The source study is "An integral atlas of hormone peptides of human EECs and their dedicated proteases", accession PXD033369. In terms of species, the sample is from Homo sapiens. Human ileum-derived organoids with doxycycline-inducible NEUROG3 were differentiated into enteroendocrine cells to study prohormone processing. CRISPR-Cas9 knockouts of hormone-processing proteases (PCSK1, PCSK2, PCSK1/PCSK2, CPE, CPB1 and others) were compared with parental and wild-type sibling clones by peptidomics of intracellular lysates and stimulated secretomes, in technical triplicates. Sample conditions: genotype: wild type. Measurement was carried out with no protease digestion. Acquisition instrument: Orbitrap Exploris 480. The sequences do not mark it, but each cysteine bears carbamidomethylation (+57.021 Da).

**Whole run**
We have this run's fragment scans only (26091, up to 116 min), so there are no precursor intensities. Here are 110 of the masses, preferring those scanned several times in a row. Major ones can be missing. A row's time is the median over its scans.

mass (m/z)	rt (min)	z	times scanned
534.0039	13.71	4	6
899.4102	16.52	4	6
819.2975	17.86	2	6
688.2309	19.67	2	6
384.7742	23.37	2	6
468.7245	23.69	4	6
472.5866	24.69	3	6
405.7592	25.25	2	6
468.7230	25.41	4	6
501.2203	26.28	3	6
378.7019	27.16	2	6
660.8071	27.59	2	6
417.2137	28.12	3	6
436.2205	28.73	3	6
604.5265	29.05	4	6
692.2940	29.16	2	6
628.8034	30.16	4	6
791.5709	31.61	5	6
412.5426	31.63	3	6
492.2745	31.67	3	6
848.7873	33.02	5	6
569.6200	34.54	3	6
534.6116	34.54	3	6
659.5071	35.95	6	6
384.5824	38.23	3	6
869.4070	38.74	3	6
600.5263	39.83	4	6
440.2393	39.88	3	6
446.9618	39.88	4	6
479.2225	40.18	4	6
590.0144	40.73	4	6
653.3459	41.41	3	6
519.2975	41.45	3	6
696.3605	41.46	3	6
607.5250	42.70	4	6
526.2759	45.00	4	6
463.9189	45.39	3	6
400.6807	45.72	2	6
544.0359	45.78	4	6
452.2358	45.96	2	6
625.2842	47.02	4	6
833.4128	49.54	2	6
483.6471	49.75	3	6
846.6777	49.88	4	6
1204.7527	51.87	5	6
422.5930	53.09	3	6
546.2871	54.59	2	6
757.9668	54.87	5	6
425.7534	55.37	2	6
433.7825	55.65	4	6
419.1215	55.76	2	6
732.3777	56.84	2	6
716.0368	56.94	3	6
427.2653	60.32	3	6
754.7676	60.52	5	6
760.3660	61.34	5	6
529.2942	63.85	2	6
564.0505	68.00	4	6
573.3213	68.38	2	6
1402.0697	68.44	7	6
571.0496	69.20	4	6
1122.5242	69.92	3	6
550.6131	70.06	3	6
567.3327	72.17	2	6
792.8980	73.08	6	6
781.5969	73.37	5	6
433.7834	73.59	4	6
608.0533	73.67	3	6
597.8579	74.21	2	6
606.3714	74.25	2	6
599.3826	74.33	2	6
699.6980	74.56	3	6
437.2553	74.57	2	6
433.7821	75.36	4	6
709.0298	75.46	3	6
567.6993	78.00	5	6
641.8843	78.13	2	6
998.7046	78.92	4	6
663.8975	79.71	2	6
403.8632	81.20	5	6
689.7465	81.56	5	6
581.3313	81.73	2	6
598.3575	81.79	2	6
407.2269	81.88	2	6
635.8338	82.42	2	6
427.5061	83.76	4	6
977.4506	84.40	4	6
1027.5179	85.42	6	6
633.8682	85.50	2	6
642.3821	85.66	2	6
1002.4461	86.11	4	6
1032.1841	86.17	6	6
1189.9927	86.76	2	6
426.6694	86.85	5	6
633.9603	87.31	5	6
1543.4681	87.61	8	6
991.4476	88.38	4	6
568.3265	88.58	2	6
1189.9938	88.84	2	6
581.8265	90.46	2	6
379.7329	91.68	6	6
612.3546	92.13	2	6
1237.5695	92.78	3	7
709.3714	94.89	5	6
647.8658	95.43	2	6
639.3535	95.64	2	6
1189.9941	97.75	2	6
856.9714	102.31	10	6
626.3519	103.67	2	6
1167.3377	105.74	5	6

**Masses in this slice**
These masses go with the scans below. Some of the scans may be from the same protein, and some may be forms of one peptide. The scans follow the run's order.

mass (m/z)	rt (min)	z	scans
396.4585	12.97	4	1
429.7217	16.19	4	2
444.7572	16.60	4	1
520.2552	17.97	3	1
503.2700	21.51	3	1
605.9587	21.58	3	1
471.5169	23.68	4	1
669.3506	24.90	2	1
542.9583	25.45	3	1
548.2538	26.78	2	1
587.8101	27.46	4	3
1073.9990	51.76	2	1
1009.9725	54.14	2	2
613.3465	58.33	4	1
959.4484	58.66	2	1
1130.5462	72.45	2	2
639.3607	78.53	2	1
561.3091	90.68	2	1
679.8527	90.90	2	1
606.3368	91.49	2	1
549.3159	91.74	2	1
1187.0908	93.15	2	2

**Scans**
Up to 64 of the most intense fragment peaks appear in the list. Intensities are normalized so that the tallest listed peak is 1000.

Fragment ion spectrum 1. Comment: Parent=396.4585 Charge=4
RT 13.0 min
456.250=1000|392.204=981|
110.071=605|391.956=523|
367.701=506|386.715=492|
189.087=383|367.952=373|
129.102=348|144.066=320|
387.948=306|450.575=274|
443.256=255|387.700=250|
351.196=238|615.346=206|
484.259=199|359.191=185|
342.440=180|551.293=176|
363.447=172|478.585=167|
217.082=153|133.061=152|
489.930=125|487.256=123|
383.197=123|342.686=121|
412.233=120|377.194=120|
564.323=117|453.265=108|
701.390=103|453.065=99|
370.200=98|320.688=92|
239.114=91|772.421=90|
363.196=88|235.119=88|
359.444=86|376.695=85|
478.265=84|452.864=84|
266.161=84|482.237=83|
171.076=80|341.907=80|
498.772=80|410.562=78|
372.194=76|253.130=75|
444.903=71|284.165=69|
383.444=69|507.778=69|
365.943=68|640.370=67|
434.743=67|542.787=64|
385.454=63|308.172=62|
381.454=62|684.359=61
Assignment: GAPQQLSEASVALPTN
Probability correct: 90%
From: Intestine-specific homeobox (ISX, Q2M1V0)
Peak assignments: y1 133.061 | y2-NH3 217.082 | precursor-H2O^4+ 391.956 | precursor-NH3^4+ 392.204 | b5 482.237 | y7-NH3 684.359 | y7 701.390 | y8 772.421

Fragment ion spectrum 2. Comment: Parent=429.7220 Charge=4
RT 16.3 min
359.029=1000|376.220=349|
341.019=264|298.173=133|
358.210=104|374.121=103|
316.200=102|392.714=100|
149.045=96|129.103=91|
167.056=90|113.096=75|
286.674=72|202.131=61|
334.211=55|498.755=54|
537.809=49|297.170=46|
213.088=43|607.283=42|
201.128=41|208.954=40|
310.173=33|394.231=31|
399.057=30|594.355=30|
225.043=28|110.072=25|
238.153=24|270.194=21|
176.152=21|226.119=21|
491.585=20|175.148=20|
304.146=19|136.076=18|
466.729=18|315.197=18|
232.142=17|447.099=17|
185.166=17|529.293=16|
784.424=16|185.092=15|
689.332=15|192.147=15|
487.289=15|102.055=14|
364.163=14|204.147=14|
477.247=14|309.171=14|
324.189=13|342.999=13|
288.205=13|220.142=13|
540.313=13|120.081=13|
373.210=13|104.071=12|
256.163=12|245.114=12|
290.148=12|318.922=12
Assignment: DKPEHIPDPDAKKPE
Probability correct: 90%
From: Calreticulin (CALR, P27797)
Peak assignments: imm. E 102.055 | imm. H 110.072 | b2-H2O 226.119 | y2 245.114 | y5^2+ 286.674 | b5^2+ 304.146 | y3 373.210 | y7^2+ 392.714 | b8^2+ 466.729 | y13^3+ 491.585 | y9^2+ 498.755 | b5 607.283 | y7 784.424

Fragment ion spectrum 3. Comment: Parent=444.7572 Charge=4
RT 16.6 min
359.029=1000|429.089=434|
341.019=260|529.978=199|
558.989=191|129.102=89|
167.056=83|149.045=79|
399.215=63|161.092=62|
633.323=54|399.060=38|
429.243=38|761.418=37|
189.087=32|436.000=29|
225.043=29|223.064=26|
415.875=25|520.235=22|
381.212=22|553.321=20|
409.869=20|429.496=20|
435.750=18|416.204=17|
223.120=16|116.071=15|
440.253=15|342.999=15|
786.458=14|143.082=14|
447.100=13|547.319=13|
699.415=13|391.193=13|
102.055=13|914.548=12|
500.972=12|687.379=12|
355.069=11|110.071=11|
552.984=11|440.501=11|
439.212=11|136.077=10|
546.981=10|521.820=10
Assignment: TSSSRAVVVKKIETRD
Probability correct: 90%
From: Keratin, type II cytoskeletal 8 (KRT8, P05787) (or a close relative)
Peak assignments: imm. E 102.055 | a2 161.092 | b2 189.087 | y6^2+ 381.212 | y3 391.193 | precursor-H2O^4+ 440.253 | precursor-NH3^4+ 440.501 | y13^3+ 500.972 | y4 520.235 | y14^3+ 529.978 | y15^3+ 558.989 | y5 633.323 | y6 761.418

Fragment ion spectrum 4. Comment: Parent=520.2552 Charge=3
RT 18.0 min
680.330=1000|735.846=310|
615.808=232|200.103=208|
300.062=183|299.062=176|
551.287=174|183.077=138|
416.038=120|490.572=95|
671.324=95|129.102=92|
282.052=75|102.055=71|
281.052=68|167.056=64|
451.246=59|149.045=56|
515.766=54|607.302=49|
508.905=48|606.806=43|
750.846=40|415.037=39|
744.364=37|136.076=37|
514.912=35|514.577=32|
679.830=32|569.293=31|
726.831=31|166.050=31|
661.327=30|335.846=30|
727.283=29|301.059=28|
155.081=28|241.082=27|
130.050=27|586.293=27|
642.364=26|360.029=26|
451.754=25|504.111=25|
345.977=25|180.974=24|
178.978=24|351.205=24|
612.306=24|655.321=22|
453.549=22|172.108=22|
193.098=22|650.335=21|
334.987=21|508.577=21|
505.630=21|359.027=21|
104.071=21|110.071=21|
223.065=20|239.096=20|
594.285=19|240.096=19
Assignment: AQEEAEAEERRLQ
Probability correct: 99%
From: Neurosecretory protein VGF (VGF, O15240)
Peak assignments: imm. E 102.055 | y1-NH3 130.050 | a2 172.108 | b2-NH3 183.077 | b2 200.103 | y5^2+ 351.205 | y7^2+ 451.246 | precursor-NH3^3+ 514.577 | precursor-NH3^3+ iso1 514.912 | y8^2+ 515.766 | y9^2+ 551.287 | y10-H2O^2+ 606.806 | y10-H2O^2+ iso1 607.302 | y10^2+ 615.808 | y11-H2O^2+ 671.324 | y11^2+ 680.330 | y12-NH3^2+ 735.846 | y12^2+ 744.364

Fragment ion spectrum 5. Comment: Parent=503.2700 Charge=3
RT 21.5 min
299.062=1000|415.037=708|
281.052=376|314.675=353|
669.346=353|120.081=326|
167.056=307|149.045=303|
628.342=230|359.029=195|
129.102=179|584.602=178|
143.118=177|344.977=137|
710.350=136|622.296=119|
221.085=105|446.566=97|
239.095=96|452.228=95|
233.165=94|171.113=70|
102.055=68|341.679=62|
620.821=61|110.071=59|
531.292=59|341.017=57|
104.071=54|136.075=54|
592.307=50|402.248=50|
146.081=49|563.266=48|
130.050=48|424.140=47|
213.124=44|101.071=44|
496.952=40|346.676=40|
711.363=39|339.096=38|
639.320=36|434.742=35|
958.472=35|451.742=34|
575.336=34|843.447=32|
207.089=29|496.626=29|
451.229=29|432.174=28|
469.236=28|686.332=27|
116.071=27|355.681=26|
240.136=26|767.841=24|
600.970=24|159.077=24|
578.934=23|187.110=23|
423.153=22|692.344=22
Assignment: AVPGPKDGSAPEVRGA
Probability correct: 99%
From: Neurosecretory protein VGF (VGF, O15240)
Peak assignments: imm. E 102.055 | a2 143.118 | b2 171.113 | y6^2+ 314.675 | y7-NH3^2+ 341.679 | y4 402.248 | y14^3+ 446.566 | y5 531.292 | y12^2+ 592.307 | y13^2+ 620.821 | y6 628.342 | y14^2+ 669.346 | y9 843.447 | y10 958.472

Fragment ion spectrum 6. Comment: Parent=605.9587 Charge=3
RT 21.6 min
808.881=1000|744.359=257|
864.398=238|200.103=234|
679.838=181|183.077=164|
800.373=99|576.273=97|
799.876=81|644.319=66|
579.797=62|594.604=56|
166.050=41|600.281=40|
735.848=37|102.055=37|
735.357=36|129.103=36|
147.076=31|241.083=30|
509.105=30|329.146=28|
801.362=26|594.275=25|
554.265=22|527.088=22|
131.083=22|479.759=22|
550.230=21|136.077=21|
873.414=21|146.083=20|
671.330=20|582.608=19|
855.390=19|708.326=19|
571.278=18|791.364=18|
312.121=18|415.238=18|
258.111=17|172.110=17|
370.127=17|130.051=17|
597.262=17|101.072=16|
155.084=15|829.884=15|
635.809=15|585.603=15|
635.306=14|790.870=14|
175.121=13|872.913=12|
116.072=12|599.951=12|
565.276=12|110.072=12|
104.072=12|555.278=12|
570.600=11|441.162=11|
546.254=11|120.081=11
Relative to scan 4, the neutral mass is about 257.11 Da heavier. Shared peaks include that scan's b2. Moved by the same mass, divided by the ion's charge: scan 4's y5^2+ to 479.759 (y7^2+ here), y7^2+ to 579.797 (y9^2+ here), y8^2+ to 644.319 (y10^2+ here), y9^2+ to 679.838 (y11^2+ here), y10^2+ to 744.359 (y12^2+ here).
Assignment: AQEEAEAEERRLQEQ
Probability correct: 99%
From: Neurosecretory protein VGF (VGF, O15240)
Peak assignments: imm. Q 101.072 | imm. E 102.055 | y1-NH3 130.051 | y1 147.076 | a2 172.110 | b2-NH3 183.077 | b2 200.103 | y2-H2O 258.111 | b3-NH3 312.121 | b3 329.146 | y6^2+ 415.238 | b4-NH3 441.162 | y7^2+ 479.759 | y9-NH3^2+ 571.278 | y9^2+ 579.797 | precursor-H2O^3+ 599.951 | precursor-NH3^3+ 600.281 | y10-NH3^2+ 635.809 | y10^2+ 644.319 | y11-NH3^2+ 671.330 | y11^2+ 679.838 | y12-H2O^2+ 735.357 | y12-NH3^2+ 735.848 | y12^2+ 744.359 | y13-H2O^2+ 799.876 | y13-NH3^2+ 800.373 | y13^2+ 808.881 | y14-NH3^2+ 864.398 | y14^2+ 872.913 | y14^2+ iso1 873.414

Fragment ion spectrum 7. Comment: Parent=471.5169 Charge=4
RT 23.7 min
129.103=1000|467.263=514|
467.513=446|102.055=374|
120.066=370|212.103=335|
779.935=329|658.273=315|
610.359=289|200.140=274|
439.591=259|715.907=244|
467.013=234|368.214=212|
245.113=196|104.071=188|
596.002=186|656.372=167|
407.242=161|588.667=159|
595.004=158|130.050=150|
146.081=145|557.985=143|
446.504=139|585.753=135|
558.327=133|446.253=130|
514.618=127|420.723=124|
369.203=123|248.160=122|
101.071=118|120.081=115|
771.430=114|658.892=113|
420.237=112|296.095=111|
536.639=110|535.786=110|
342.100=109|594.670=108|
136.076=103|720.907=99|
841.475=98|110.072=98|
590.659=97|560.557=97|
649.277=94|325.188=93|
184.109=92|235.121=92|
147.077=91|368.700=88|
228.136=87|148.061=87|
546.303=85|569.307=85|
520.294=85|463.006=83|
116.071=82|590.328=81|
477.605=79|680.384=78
Assignment: PNIQAVRTQEKEQIKT
Probability correct: 99%
From: Keratin, type II cytoskeletal 8 (KRT8, P05787) (or a close relative)
Peak assignments: imm. Q 101.071 | y1-H2O 102.055 | y2-NH3^2+ 116.071 | y1 120.066 | a2 184.109 | b2 212.103 | y2 248.160 | b3 325.188 | precursor-H2O^4+ 467.013 | precursor-NH3^4+ 467.263 | precursor-NH3^4+ iso1 467.513 | y12^3+ 477.605 | y13^3+ 520.294 | y14^3+ 557.985 | b10^2+ 569.307 | b15^3+ 588.667 | y15^3+ 596.002 | y11^2+ 680.384 | y12^2+ 715.907 | y13-NH3^2+ 771.430 | y13^2+ 779.935

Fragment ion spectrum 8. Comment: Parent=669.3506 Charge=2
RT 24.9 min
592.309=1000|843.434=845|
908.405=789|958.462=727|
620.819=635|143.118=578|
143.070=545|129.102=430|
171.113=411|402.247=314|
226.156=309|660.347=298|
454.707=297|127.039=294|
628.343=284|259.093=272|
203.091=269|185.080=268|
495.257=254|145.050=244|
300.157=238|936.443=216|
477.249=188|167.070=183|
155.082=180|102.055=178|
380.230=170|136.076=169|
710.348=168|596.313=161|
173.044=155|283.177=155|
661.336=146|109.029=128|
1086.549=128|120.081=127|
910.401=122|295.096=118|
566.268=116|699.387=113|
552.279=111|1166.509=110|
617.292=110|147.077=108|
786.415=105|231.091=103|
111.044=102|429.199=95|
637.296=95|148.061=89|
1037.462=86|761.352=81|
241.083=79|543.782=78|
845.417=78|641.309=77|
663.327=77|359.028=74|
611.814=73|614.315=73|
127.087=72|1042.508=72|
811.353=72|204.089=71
Compared with scan 5, the neutral mass is about 170.10 Da lighter. Recurring here: that scan's y4, y6, y9, y10, y12^2+ and y13^2+.
Assignment: PGPKDGSAPEVRGA
Probability correct: 99%
From: Neurosecretory protein VGF (VGF, O15240)
Peak assignments: imm. E 102.055 | a2 127.087 | y2 147.077 | b2 155.082 | int PK 226.156 | int GPK 283.177 | b4 380.230 | y4 402.247 | b5-H2O 477.249 | b5 495.257 | y11^2+ 543.782 | b6 552.279 | y12^2+ 592.309 | b12^2+ 596.313 | y13-H2O^2+ 611.814 | y13^2+ 620.819 | y6 628.343 | precursor-H2O^2+ 660.347 | y7 699.387 | b8 710.348 | y8 786.415 | y9 843.434 | b10 936.443 | y10 958.462 | y11 1086.549

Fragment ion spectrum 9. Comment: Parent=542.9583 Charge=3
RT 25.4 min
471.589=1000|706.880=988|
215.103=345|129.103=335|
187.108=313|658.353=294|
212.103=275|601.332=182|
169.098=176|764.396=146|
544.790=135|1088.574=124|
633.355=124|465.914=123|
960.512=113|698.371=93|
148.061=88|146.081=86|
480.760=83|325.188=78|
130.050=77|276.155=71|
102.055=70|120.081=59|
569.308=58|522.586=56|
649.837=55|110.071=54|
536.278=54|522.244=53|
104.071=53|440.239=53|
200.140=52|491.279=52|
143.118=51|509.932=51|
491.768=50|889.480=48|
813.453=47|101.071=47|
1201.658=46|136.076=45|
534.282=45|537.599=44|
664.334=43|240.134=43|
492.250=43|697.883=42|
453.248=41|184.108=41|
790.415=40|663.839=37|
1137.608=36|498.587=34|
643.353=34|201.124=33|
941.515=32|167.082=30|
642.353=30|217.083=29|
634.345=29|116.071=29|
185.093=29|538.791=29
Assignment: VDPNIQAVRTQEKE
Probability correct: 99%
From: Keratin, type II cytoskeletal 8 (KRT8, P05787) (or a close relative)
Peak assignments: imm. Q 101.071 | imm. E 102.055 | y1-H2O 130.050 | y1 148.061 | int PN-CO 184.108 | a2 187.108 | int PN 212.103 | b2 215.103 | y2 276.155 | int PNI 325.188 | int PNIQ 453.248 | y12^3+ 471.589 | y8^2+ 480.760 | y13^3+ 509.932 | y9-NH3^2+ 536.278 | y9^2+ 544.790 | y10^2+ 601.332 | y11-NH3^2+ 649.837 | y11^2+ 658.353 | y12-NH3^2+ 698.371 | y12^2+ 706.880 | y13^2+ 764.396 | y7 889.480 | y8 960.512 | y9 1088.574 | y10 1201.658

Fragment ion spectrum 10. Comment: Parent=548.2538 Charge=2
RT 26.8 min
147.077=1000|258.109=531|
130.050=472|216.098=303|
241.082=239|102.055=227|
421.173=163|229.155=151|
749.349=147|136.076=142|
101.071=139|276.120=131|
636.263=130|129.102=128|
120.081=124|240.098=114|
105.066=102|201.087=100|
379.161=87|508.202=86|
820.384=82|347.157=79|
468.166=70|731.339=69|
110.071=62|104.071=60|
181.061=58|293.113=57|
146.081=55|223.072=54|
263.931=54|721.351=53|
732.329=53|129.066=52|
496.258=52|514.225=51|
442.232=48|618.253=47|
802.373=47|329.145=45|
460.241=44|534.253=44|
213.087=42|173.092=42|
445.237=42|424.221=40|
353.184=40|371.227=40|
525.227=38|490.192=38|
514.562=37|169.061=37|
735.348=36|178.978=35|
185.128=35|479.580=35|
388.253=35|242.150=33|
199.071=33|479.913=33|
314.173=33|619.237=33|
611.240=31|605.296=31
Assignment: SQYEQLAEQ
Probability correct: 98%
From: Keratin, type I cytoskeletal 10 (KRT10, P13645) (or a close relative), a common contaminant
Peak assignments: imm. Q 101.071 | imm. E 102.055 | y1-H2O 129.066 | y1-NH3 130.050 | imm. Y 136.076 | y1 147.077 | int AE-CO 173.092 | int LA 185.128 | b2-NH3 199.071 | int AE 201.087 | b2 216.098 | int QL 242.150 | y2-H2O 258.109 | y2 276.120 | int YE 293.113 | int LAE 314.173 | y3-H2O 329.145 | y3 347.157 | b3 379.161 | int QYE 421.173 | y4-H2O 442.232 | y4 460.241 | b4-H2O 490.192 | b4 508.202 | int YEQL 534.253 | b5-H2O 618.253 | b5-NH3 619.237 | b5 636.263 | a6 721.351 | b6-H2O 731.339 | b6 749.349 | b7-H2O 802.373 | b7 820.384

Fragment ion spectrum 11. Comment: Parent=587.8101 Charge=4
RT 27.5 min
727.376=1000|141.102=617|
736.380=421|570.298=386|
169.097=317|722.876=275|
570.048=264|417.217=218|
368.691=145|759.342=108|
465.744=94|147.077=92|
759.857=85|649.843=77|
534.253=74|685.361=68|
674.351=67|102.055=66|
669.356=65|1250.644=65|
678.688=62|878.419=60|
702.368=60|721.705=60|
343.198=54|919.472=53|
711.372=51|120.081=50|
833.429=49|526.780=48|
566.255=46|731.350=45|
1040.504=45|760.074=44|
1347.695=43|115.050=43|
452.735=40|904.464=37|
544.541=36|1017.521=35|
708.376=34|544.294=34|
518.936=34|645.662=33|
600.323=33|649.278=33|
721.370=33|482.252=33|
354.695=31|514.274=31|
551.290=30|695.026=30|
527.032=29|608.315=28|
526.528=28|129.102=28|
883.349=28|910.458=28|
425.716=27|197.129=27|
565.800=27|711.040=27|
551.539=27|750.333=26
Assignment: APPGRPEAQPPPLSSEHKEPVAG
Probability correct: 80%
Other possibilities: APPGRPEQAPPPLSSEHKEPVAG, probability 10%
The order of two neighbouring residues is in doubt.
From: Neurosecretory protein VGF (VGF, O15240), if the peptide is right
Peak assignments, assuming the first: imm. E 102.055 | a2 141.102 | y2 147.077 | b2 169.097 | int PV 197.129 | y4 343.198 | b9^2+ 452.735 | y14^3+ 482.252 | y22^4+ 570.048 | y22^4+ iso1 570.298 | int PGRPEA 608.315 | y13^2+ 674.351 | y20^3+ 695.026 | y14^2+ 722.876 | y21^3+ 727.376 | b9 904.464 | y10 1040.504 | y12 1250.644 | y13 1347.695

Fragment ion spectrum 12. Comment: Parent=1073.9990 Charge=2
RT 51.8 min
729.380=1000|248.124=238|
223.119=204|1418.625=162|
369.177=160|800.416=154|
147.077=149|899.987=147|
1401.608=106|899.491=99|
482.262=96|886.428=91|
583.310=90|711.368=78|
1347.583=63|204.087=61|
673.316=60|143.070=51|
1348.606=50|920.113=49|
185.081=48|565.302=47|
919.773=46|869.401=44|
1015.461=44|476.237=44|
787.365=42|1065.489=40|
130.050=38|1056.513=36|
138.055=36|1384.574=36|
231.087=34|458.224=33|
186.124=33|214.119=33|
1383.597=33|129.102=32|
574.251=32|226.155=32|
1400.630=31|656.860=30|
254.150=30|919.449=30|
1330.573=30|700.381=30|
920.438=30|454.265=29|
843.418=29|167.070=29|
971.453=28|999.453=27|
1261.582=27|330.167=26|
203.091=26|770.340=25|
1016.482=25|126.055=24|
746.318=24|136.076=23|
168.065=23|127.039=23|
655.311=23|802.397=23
Assignment: NVSTGDVNVEM(ox)NAAPGVDLTQ
Probability correct: 99%
From: Keratin, type I cytoskeletal 10 (KRT10, P13645) (or a close relative), a common contaminant
Peak assignments: y1-NH3 130.050 | y1 147.077 | a2 186.124 | b2 214.119 | y2 248.124 | int PGV 254.150 | int DLT 330.167 | int PGVD 369.177 | y4-H2O 458.224 | y4 476.237 | int PGVDL 482.262 | b6 574.251 | int PGVDLT 583.310 | b7-H2O 655.311 | b7 673.316 | y7-H2O 711.368 | y7 729.380 | b8-NH3 770.340 | b8 787.365 | y8 800.416 | b9-NH3 869.401 | b9 886.428 | precursor-NH3^2+ 1065.489 | y12 1261.582 | b13-NH3 1330.573 | b13 1347.583 | b14-NH3 1401.608 | b14 1418.625

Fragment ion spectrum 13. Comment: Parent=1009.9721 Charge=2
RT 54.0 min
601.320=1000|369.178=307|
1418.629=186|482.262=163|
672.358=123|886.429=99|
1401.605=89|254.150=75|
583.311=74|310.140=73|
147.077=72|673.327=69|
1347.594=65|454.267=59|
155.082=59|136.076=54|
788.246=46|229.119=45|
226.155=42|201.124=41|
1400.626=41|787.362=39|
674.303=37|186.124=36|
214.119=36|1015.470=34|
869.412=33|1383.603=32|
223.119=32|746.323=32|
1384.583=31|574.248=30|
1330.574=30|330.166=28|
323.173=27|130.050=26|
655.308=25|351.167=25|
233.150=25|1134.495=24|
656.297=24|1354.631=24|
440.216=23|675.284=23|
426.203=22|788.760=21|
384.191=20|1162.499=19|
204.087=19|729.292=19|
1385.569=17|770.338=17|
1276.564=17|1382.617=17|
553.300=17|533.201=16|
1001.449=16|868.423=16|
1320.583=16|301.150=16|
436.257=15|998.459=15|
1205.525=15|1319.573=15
Compared with scan 12, the neutral mass is about 128.05 Da lighter. Recurring here: scan 12's b2, b6, b7, b8, b9, b13 and b14. Shifted by that mass: scan 12's y7 to 601.320 (y6 here), y8 to 672.358 (y7 here).
Assignment: NVSTGDVNVEM(ox)NAAPGVDLT
Probability correct: 99%
From: Keratin, type I cytoskeletal 10 (KRT10, P13645) (or a close relative), a common contaminant
Peak assignments: int PG 155.082 | a2 186.124 | int VE-CO 201.124 | b2 214.119 | int VE 229.119 | y2 233.150 | int PGV 254.150 | b3 301.150 | y3-H2O 330.166 | int PGVD 369.178 | b4-H2O 384.191 | int PGVDL 482.262 | b6 574.248 | y6-H2O 583.311 | y6 601.320 | b7-H2O 655.308 | b7-NH3 656.297 | y7 672.358 | b7 673.327 | b8-NH3 770.338 | b8 787.362 | b9-H2O 868.423 | b9-NH3 869.412 | b9 886.429 | b10-NH3 998.459 | precursor-NH3^2+ 1001.449 | b10 1015.470 | b11 1162.499 | b12 1276.564 | b13-NH3 1330.574 | b13 1347.594 | b14-CH4SO 1354.631 | b14-H2O 1400.626 | b14-NH3 1401.605 | b14 1418.629

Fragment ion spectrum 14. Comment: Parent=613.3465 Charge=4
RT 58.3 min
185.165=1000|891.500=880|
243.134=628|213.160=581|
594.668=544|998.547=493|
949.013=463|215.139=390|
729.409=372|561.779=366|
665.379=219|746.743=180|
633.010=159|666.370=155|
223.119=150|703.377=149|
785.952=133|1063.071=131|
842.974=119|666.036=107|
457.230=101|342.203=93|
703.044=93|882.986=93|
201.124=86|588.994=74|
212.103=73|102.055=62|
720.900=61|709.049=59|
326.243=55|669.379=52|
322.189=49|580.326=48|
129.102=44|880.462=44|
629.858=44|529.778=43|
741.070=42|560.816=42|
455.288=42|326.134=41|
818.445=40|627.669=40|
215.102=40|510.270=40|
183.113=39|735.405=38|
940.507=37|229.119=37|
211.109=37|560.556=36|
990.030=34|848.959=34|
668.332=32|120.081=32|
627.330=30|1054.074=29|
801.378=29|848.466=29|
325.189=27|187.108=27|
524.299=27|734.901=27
Assignment: LVLEVDPNIQAVRTQEKEQIK
Probability correct: 99%
From: Keratin, type II cytoskeletal 8 (KRT8, P05787) (or a close relative)
Peak assignments: imm. E 102.055 | y1-H2O 129.102 | a2 185.165 | int VD-CO 187.108 | int EV-CO 201.124 | int EV-H2O 211.109 | int PN 212.103 | b2 213.160 | int VD 215.102 | int LE-CO 215.139 | int EV 229.119 | int LE 243.134 | int PNI 325.189 | b3 326.243 | int VLE 342.203 | b4 455.288 | int LEVD 457.230 | y13^3+ 524.299 | y9^2+ 580.326 | y15^3+ 594.668 | y10^2+ 629.858 | y16^3+ 633.010 | y11^2+ 665.379 | y17^3+ 666.036 | y17^3+ iso1 666.370 | b6 669.379 | y18^3+ 709.049 | y12-NH3^2+ 720.900 | y12^2+ 729.409 | y19^3+ 746.743 | y13^2+ 785.952 | y14^2+ 842.974 | y15-NH3^2+ 882.986 | y15^2+ 891.500 | y16-NH3^2+ 940.507 | y16^2+ 949.013 | y17-NH3^2+ 990.030 | y17^2+ 998.547 | y18^2+ 1063.071

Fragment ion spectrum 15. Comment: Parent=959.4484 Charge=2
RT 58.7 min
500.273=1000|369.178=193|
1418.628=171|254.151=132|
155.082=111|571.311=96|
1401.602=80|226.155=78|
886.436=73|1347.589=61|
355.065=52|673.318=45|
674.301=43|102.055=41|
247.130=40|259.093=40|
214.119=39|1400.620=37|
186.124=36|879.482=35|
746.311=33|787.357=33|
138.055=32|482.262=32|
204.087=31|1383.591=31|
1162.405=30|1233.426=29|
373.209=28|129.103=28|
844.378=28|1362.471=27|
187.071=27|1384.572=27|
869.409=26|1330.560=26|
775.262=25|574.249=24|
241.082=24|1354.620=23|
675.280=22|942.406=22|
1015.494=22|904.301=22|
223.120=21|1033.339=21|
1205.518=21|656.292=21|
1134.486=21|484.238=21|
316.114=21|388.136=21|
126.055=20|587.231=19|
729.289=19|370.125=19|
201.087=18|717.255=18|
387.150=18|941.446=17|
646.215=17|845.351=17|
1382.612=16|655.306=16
Compared with scan 13, this peptide measures about 101.05 Da lighter. Shared peaks include scan 13's b2, b6, b7, b8, b9, b13 and b14. Shifted by that mass: that scan's y6 to 500.273 (y5 here), y7 to 571.311 (y6 here).
Assignment: NVSTGDVNVEM(ox)NAAPGVDL
Probability correct: 90%
From: Keratin, type I cytoskeletal 10 (KRT10, P13645) (or a close relative), a common contaminant
Peak assignments: imm. E 102.055 | int PG 155.082 | a2 186.124 | b2 214.119 | y2 247.130 | int PGV 254.151 | int PGVD 369.178 | y5-H2O 482.262 | y5 500.273 | y6 571.311 | b6 574.249 | b7-H2O 655.306 | b7-NH3 656.292 | b7 673.318 | b8 787.357 | b9-NH3 869.409 | b9 886.436 | b13-NH3 1330.560 | b13 1347.589 | b14-CH4SO 1354.620 | b14-H2O 1400.620 | b14-NH3 1401.602 | b14 1418.628

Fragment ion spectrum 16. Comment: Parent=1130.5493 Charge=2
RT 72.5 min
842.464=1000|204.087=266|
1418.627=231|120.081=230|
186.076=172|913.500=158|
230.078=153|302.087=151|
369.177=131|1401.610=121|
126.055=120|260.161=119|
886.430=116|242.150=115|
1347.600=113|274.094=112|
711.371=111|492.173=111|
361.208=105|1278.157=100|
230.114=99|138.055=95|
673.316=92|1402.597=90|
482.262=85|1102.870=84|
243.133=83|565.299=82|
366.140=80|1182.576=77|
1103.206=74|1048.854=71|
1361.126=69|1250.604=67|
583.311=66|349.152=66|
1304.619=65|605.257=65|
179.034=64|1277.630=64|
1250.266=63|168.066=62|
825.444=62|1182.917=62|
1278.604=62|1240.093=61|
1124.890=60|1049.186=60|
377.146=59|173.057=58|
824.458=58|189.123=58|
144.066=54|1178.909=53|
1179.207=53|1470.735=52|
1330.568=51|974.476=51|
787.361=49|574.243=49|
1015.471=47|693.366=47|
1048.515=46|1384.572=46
Relative to scan 12, this peptide measures about 113.10 Da heavier. Recurring here: scan 12's b6, b7, b8, b9, b13 and b14. Shifted by that mass: scan 12's y7 to 842.464 (y8 here), y8 to 913.500 (y9 here).
Assignment: NVSTGDVNVEM(ox)NAAPGVDLTQL
Probability correct: 90%
From: Keratin, type I cytoskeletal 10 (KRT10, P13645) (or a close relative), a common contaminant
Peak assignments: y2-H2O 242.150 | y2-NH3 243.133 | y2 260.161 | y3 361.208 | int PGVD 369.177 | int PGVDL 482.262 | b6 574.243 | int PGVDLT 583.311 | b7 673.316 | b8 787.361 | y8-H2O 824.458 | y8-NH3 825.444 | y8 842.464 | b9 886.430 | y9 913.500 | b10 1015.471 | b13-NH3 1330.568 | b13 1347.600 | b14-NH3 1401.610 | b14 1418.627

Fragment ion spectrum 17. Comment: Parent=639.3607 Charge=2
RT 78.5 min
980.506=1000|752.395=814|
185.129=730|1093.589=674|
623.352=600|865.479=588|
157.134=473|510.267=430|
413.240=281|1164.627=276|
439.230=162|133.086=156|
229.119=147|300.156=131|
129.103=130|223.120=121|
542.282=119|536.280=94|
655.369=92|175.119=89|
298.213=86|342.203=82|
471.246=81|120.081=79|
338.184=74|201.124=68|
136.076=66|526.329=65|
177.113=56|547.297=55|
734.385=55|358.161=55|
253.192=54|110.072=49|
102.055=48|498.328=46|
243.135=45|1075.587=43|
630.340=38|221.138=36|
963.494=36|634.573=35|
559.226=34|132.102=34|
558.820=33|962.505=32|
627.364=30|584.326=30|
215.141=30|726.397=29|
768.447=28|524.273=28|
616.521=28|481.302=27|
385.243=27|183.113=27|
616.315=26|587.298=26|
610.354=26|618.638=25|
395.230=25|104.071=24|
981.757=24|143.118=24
Assignment: LALDIEIATYR
Probability correct: 50%
Other possibilities: LALDLEIATYR, probability 50%
Mass alone cannot separate the I and L versions.
From: Keratin, type II cytoskeletal 8 (KRT8, P05787) (or a close relative)
Peak assignments, assuming the first: imm. E 102.055 | imm. Y 136.076 | a2 157.134 | y1 175.119 | b2 185.129 | int LD-CO 201.124 | int IE-CO 215.141 | int LD 229.119 | int IE 243.135 | b3 298.213 | int ALD 300.156 | y2 338.184 | int LDI 342.203 | int DIE 358.161 | a4 385.243 | b4-H2O 395.230 | b4 413.240 | y3 439.230 | int LDIE 471.246 | a5 498.328 | y4 510.267 | b5 526.329 | y9^2+ 547.297 | y5 623.352 | b6 655.369 | y6-H2O 734.385 | y6 752.395 | b7 768.447 | y7 865.479 | y8 980.506 | y9-H2O 1075.587 | y9 1093.589 | y10 1164.627

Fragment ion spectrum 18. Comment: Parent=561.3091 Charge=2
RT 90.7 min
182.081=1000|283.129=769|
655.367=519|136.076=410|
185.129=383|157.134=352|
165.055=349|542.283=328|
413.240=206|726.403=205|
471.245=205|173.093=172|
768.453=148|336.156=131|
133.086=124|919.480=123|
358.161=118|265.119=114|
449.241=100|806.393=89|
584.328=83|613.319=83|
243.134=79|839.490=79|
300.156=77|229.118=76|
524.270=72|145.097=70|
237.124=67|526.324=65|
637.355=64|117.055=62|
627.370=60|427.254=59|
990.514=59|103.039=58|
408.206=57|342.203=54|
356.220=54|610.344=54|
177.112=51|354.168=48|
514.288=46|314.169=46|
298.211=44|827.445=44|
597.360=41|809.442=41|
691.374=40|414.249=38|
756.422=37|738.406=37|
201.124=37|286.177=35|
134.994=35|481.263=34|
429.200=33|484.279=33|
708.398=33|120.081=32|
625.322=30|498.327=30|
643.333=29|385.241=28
Assignment: LALDIEIATY
Probability correct: 50%
Other possibilities: LALDLEIATY, probability 50%
Mass alone cannot separate the I and L versions.
From: Keratin, type II cytoskeletal 8 (KRT8, P05787) (or a close relative)
Peak assignments, assuming the first: imm. Y 136.076 | int AT-CO 145.097 | a2 157.134 | int AT 173.093 | y1 182.081 | b2 185.129 | int LD-CO 201.124 | int LD 229.118 | int IE 243.134 | y2-H2O 265.119 | y2 283.129 | int IAT 286.177 | b3 298.211 | int ALD 300.156 | int EIA 314.169 | y3-H2O 336.156 | int LDI 342.203 | y3 354.168 | int IEI 356.220 | int DIE 358.161 | b4 413.240 | int IEIA 427.254 | y4-H2O 449.241 | int LDIE 471.245 | a5 498.327 | b5 526.324 | a6 627.370 | b6-H2O 637.355 | b6 655.367 | y6-H2O 691.374 | b7 768.453 | y7-H2O 806.393 | b8 839.490 | y8-H2O 919.480 | y9-H2O 990.514

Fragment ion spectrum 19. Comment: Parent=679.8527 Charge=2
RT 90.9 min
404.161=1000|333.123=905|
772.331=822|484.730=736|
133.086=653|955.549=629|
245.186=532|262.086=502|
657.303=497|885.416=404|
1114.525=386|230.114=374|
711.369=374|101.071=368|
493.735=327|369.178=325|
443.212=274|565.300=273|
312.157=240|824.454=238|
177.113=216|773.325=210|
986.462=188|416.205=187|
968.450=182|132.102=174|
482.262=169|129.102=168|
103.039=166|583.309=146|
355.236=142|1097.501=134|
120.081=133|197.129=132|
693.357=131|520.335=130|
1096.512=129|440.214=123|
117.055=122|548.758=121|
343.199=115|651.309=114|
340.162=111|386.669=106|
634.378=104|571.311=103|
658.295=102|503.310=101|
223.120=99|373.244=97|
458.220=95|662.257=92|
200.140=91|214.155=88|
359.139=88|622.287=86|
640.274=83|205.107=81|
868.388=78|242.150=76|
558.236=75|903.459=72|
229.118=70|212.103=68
Assignment: M(ox)NAAPGVDLTQLL
Probability correct: 99%
From: Keratin, type I cytoskeletal 10 (KRT10, P13645) (or a close relative), a common contaminant
Peak assignments: imm. Q 101.071 | y1 132.102 | int TQ-H2O 212.103 | int QL-CO 214.155 | int DL 229.118 | int TQ 230.114 | int QL 242.150 | y2 245.186 | b2 262.086 | b3 333.123 | b4-CH4SO 340.162 | int LTQ 343.199 | y3-H2O 355.236 | int PGVD 369.178 | y3 373.244 | b4 404.161 | int PGVDL 482.262 | b6 558.236 | int PGVDLT 583.309 | b7-NH3 640.274 | b7 657.303 | b8 772.331 | b9-NH3 868.388 | b9 885.416 | y9 955.549 | b10-H2O 968.450 | b10 986.462 | b11-H2O 1096.512 | b11-NH3 1097.501 | b11 1114.525

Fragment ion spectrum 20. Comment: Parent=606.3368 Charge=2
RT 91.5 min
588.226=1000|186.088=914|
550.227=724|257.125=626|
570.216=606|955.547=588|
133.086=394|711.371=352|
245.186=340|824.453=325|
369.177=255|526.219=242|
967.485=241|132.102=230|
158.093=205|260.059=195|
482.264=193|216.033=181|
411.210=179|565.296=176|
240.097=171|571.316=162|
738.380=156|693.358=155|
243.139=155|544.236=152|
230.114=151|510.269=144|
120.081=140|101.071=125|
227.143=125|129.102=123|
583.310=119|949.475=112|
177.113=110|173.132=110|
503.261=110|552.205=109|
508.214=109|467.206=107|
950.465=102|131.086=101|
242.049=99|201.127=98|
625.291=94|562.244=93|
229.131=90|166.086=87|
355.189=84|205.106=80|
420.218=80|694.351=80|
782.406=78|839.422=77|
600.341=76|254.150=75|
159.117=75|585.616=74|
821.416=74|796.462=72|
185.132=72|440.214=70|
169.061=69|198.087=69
Compared with scan 19, this peptide measures about 147.03 Da lighter. Recurring here: scan 19's y1, y2 and y9. Shifted by that mass: scan 19's b3 to 186.088 (b2 here), b4 to 257.125 (b3 here), b7 to 510.269 (b6 here), b8 to 625.291 (b7 here), b9 to 738.380 (b8 here).
Assignment: NAAPGVDLTQLL
Probability correct: 99%
From: Keratin, type I cytoskeletal 10 (KRT10, P13645) (or a close relative), a common contaminant
Peak assignments: imm. Q 101.071 | y1 132.102 | a2 158.093 | b2-NH3 169.061 | b2 186.088 | a3 229.131 | b3-NH3 240.097 | y2 245.186 | int PGV 254.150 | b3 257.125 | int PGVD 369.177 | int PGVDL 482.264 | b6 510.269 | int PGVDLT 583.310 | b7 625.291 | b8 738.380 | b9-H2O 821.416 | b9 839.422 | b10-H2O 949.475 | b10-NH3 950.465 | y9 955.547 | b10 967.485

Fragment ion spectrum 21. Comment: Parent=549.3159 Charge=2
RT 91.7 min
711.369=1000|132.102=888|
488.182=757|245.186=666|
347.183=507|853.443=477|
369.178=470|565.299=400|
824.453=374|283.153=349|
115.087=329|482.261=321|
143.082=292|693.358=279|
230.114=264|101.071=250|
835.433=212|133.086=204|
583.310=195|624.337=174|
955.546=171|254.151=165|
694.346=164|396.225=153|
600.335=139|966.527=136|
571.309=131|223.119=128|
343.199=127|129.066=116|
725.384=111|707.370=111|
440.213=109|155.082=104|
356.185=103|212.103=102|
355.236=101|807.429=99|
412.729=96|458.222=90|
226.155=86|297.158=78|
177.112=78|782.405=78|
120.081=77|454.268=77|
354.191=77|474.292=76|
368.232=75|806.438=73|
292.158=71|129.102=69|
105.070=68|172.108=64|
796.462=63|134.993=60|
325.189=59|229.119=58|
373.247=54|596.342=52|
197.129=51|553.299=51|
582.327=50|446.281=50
Compared with scan 20, this peptide measures about 114.04 Da lighter. Shared peaks include that scan's y1, y2 and y9. Moved by the same mass: that scan's b3 to 143.082 (b2 here), b6 to 396.225 (b5 here), b8 to 624.337 (b7 here), b9 to 725.384 (b8 here), b10 to 853.443 (b9 here).
Assignment: AAPGVDLTQLL
Probability correct: 99%
From: Keratin, type I cytoskeletal 10 (KRT10, P13645) (or a close relative), a common contaminant
Peak assignments: imm. Q 101.071 | a2 115.087 | y1 132.102 | b2 143.082 | y2 245.186 | int PGV 254.151 | b4 297.158 | int APGV 325.189 | int LTQ 343.199 | y3-H2O 355.236 | a5 368.232 | int PGVD 369.178 | y3 373.247 | b5 396.225 | int DLTQ 458.222 | y4 474.292 | int PGVDL 482.261 | int PGVDLT 583.310 | a7 596.342 | b7 624.337 | b8-H2O 707.370 | b8 725.384 | b9-H2O 835.433 | b9 853.443 | y9 955.546 | b10 966.527

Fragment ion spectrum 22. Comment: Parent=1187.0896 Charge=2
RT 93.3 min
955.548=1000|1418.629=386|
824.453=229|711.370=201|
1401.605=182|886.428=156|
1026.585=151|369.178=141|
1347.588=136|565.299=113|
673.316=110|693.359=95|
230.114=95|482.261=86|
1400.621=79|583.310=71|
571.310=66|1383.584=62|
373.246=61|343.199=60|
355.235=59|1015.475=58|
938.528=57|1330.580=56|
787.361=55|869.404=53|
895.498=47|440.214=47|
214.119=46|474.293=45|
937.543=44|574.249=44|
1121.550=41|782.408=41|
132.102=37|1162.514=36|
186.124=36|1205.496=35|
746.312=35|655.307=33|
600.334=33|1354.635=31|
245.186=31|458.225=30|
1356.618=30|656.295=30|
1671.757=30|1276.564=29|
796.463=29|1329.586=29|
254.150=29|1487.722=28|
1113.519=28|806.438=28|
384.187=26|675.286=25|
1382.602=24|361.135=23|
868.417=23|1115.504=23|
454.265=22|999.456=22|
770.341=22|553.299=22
Relative to scan 16, this peptide measures about 113.08 Da heavier. The peaks in common include that scan's b6, b7, b8, b9, b10, b13 and b14. Shifted by that mass: scan 16's y2 to 373.246 (y3 here), y3 to 474.293 (y4 here), y8 to 955.548 (y9 here), y9 to 1026.585 (y10 here).
Assignment: NVSTGDVNVEM(ox)NAAPGVDLTQLL
Probability correct: 99%
From: Keratin, type I cytoskeletal 10 (KRT10, P13645) (or a close relative), a common contaminant
Peak assignments: y1 132.102 | a2 186.124 | b2 214.119 | int TQ 230.114 | y2 245.186 | int PGV 254.150 | int LTQ 343.199 | y3-H2O 355.235 | int STGD 361.135 | int PGVD 369.178 | y3 373.246 | b4-H2O 384.187 | int DLTQ 458.225 | y4 474.293 | int PGVDL 482.261 | b6 574.249 | int PGVDLT 583.310 | b7-H2O 655.307 | b7-NH3 656.295 | b7 673.316 | b8-NH3 770.341 | b8 787.361 | b9-H2O 868.417 | b9-NH3 869.404 | b9 886.428 | y9-H2O 937.543 | y9-NH3 938.528 | y9 955.548 | b10 1015.475 | y10 1026.585 | b11 1162.514 | b13-H2O 1329.586 | b13 1347.588 | b14-CH4SO 1354.635 | b14-H2O 1400.621 | b14-NH3 1401.605 | b14 1418.629 | b17 1671.757

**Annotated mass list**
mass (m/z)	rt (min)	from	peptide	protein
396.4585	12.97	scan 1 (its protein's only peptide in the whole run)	GAPQQLSEASVALPTN	ISX (rests on one peptide)
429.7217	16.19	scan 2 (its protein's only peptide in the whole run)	DKPEHIPDPDAKKPE	CALR (rests on one peptide)
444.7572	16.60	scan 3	TSSSRAVVVKKIETRD	KRT8 (or a close relative)
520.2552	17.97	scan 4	AQEEAEAEERRLQ	VGF
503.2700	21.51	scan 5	AVPGPKDGSAPEVRGA	VGF
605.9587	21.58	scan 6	AQEEAEAEERRLQEQ	VGF
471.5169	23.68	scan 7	PNIQAVRTQEKEQIKT	KRT8 (or a close relative)
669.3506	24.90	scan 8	PGPKDGSAPEVRGA	VGF
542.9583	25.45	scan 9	VDPNIQAVRTQEKE	KRT8 (or a close relative)
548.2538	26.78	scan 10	SQYEQLAEQ	KRT10 (or a close relative), a contaminant
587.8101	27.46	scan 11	APPGRPEAQPPPLSSEHKEPVAG (uncertain)	VGF, if the peptide is right
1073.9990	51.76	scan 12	NVSTGDVNVEM(ox)NAAPGVDLTQ	KRT10 (or a close relative), a contaminant
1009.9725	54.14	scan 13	NVSTGDVNVEM(ox)NAAPGVDLT	KRT10 (or a close relative), a contaminant
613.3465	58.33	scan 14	LVLEVDPNIQAVRTQEKEQIK	KRT8 (or a close relative)
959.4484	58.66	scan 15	NVSTGDVNVEM(ox)NAAPGVDL	KRT10 (or a close relative), a contaminant
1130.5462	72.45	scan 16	NVSTGDVNVEM(ox)NAAPGVDLTQL	KRT10 (or a close relative), a contaminant
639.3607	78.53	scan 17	LALDIEIATYR (I or L uncertain)	KRT8 (or a close relative)
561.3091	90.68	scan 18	LALDIEIATY (I or L uncertain)	KRT8 (or a close relative)
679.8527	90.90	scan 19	M(ox)NAAPGVDLTQLL	KRT10 (or a close relative), a contaminant
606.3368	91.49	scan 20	NAAPGVDLTQLL	KRT10 (or a close relative), a contaminant
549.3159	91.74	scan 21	AAPGVDLTQLL	KRT10 (or a close relative), a contaminant
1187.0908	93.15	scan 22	NVSTGDVNVEM(ox)NAAPGVDLTQLL	KRT10 (or a close relative), a contaminant

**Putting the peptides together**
- Scans 3, 7, 9, 14, 17 and 18: 6 peptides of Keratin, type II cytoskeletal 8 (KRT8, P05787). These scans cover residues 76-97, 382-392 and 455-470 of its 483 residues. 2 of the peptides could also come from a close relative.
- Scans 4, 5, 6 and 8: 4 peptides of Neurosecretory protein VGF (VGF, O15240). These scans cover residues 47-62 and 586-600 of its 615 residues. Scan 11 may belong here too.
- Scans 10, 12, 13, 15, 16, 19, 20, 21 and 22: 9 peptides of Keratin, type I cytoskeletal 10 (KRT10, P13645), a common contaminant. These scans cover residues 296-318 and 323-331 of its 584 residues.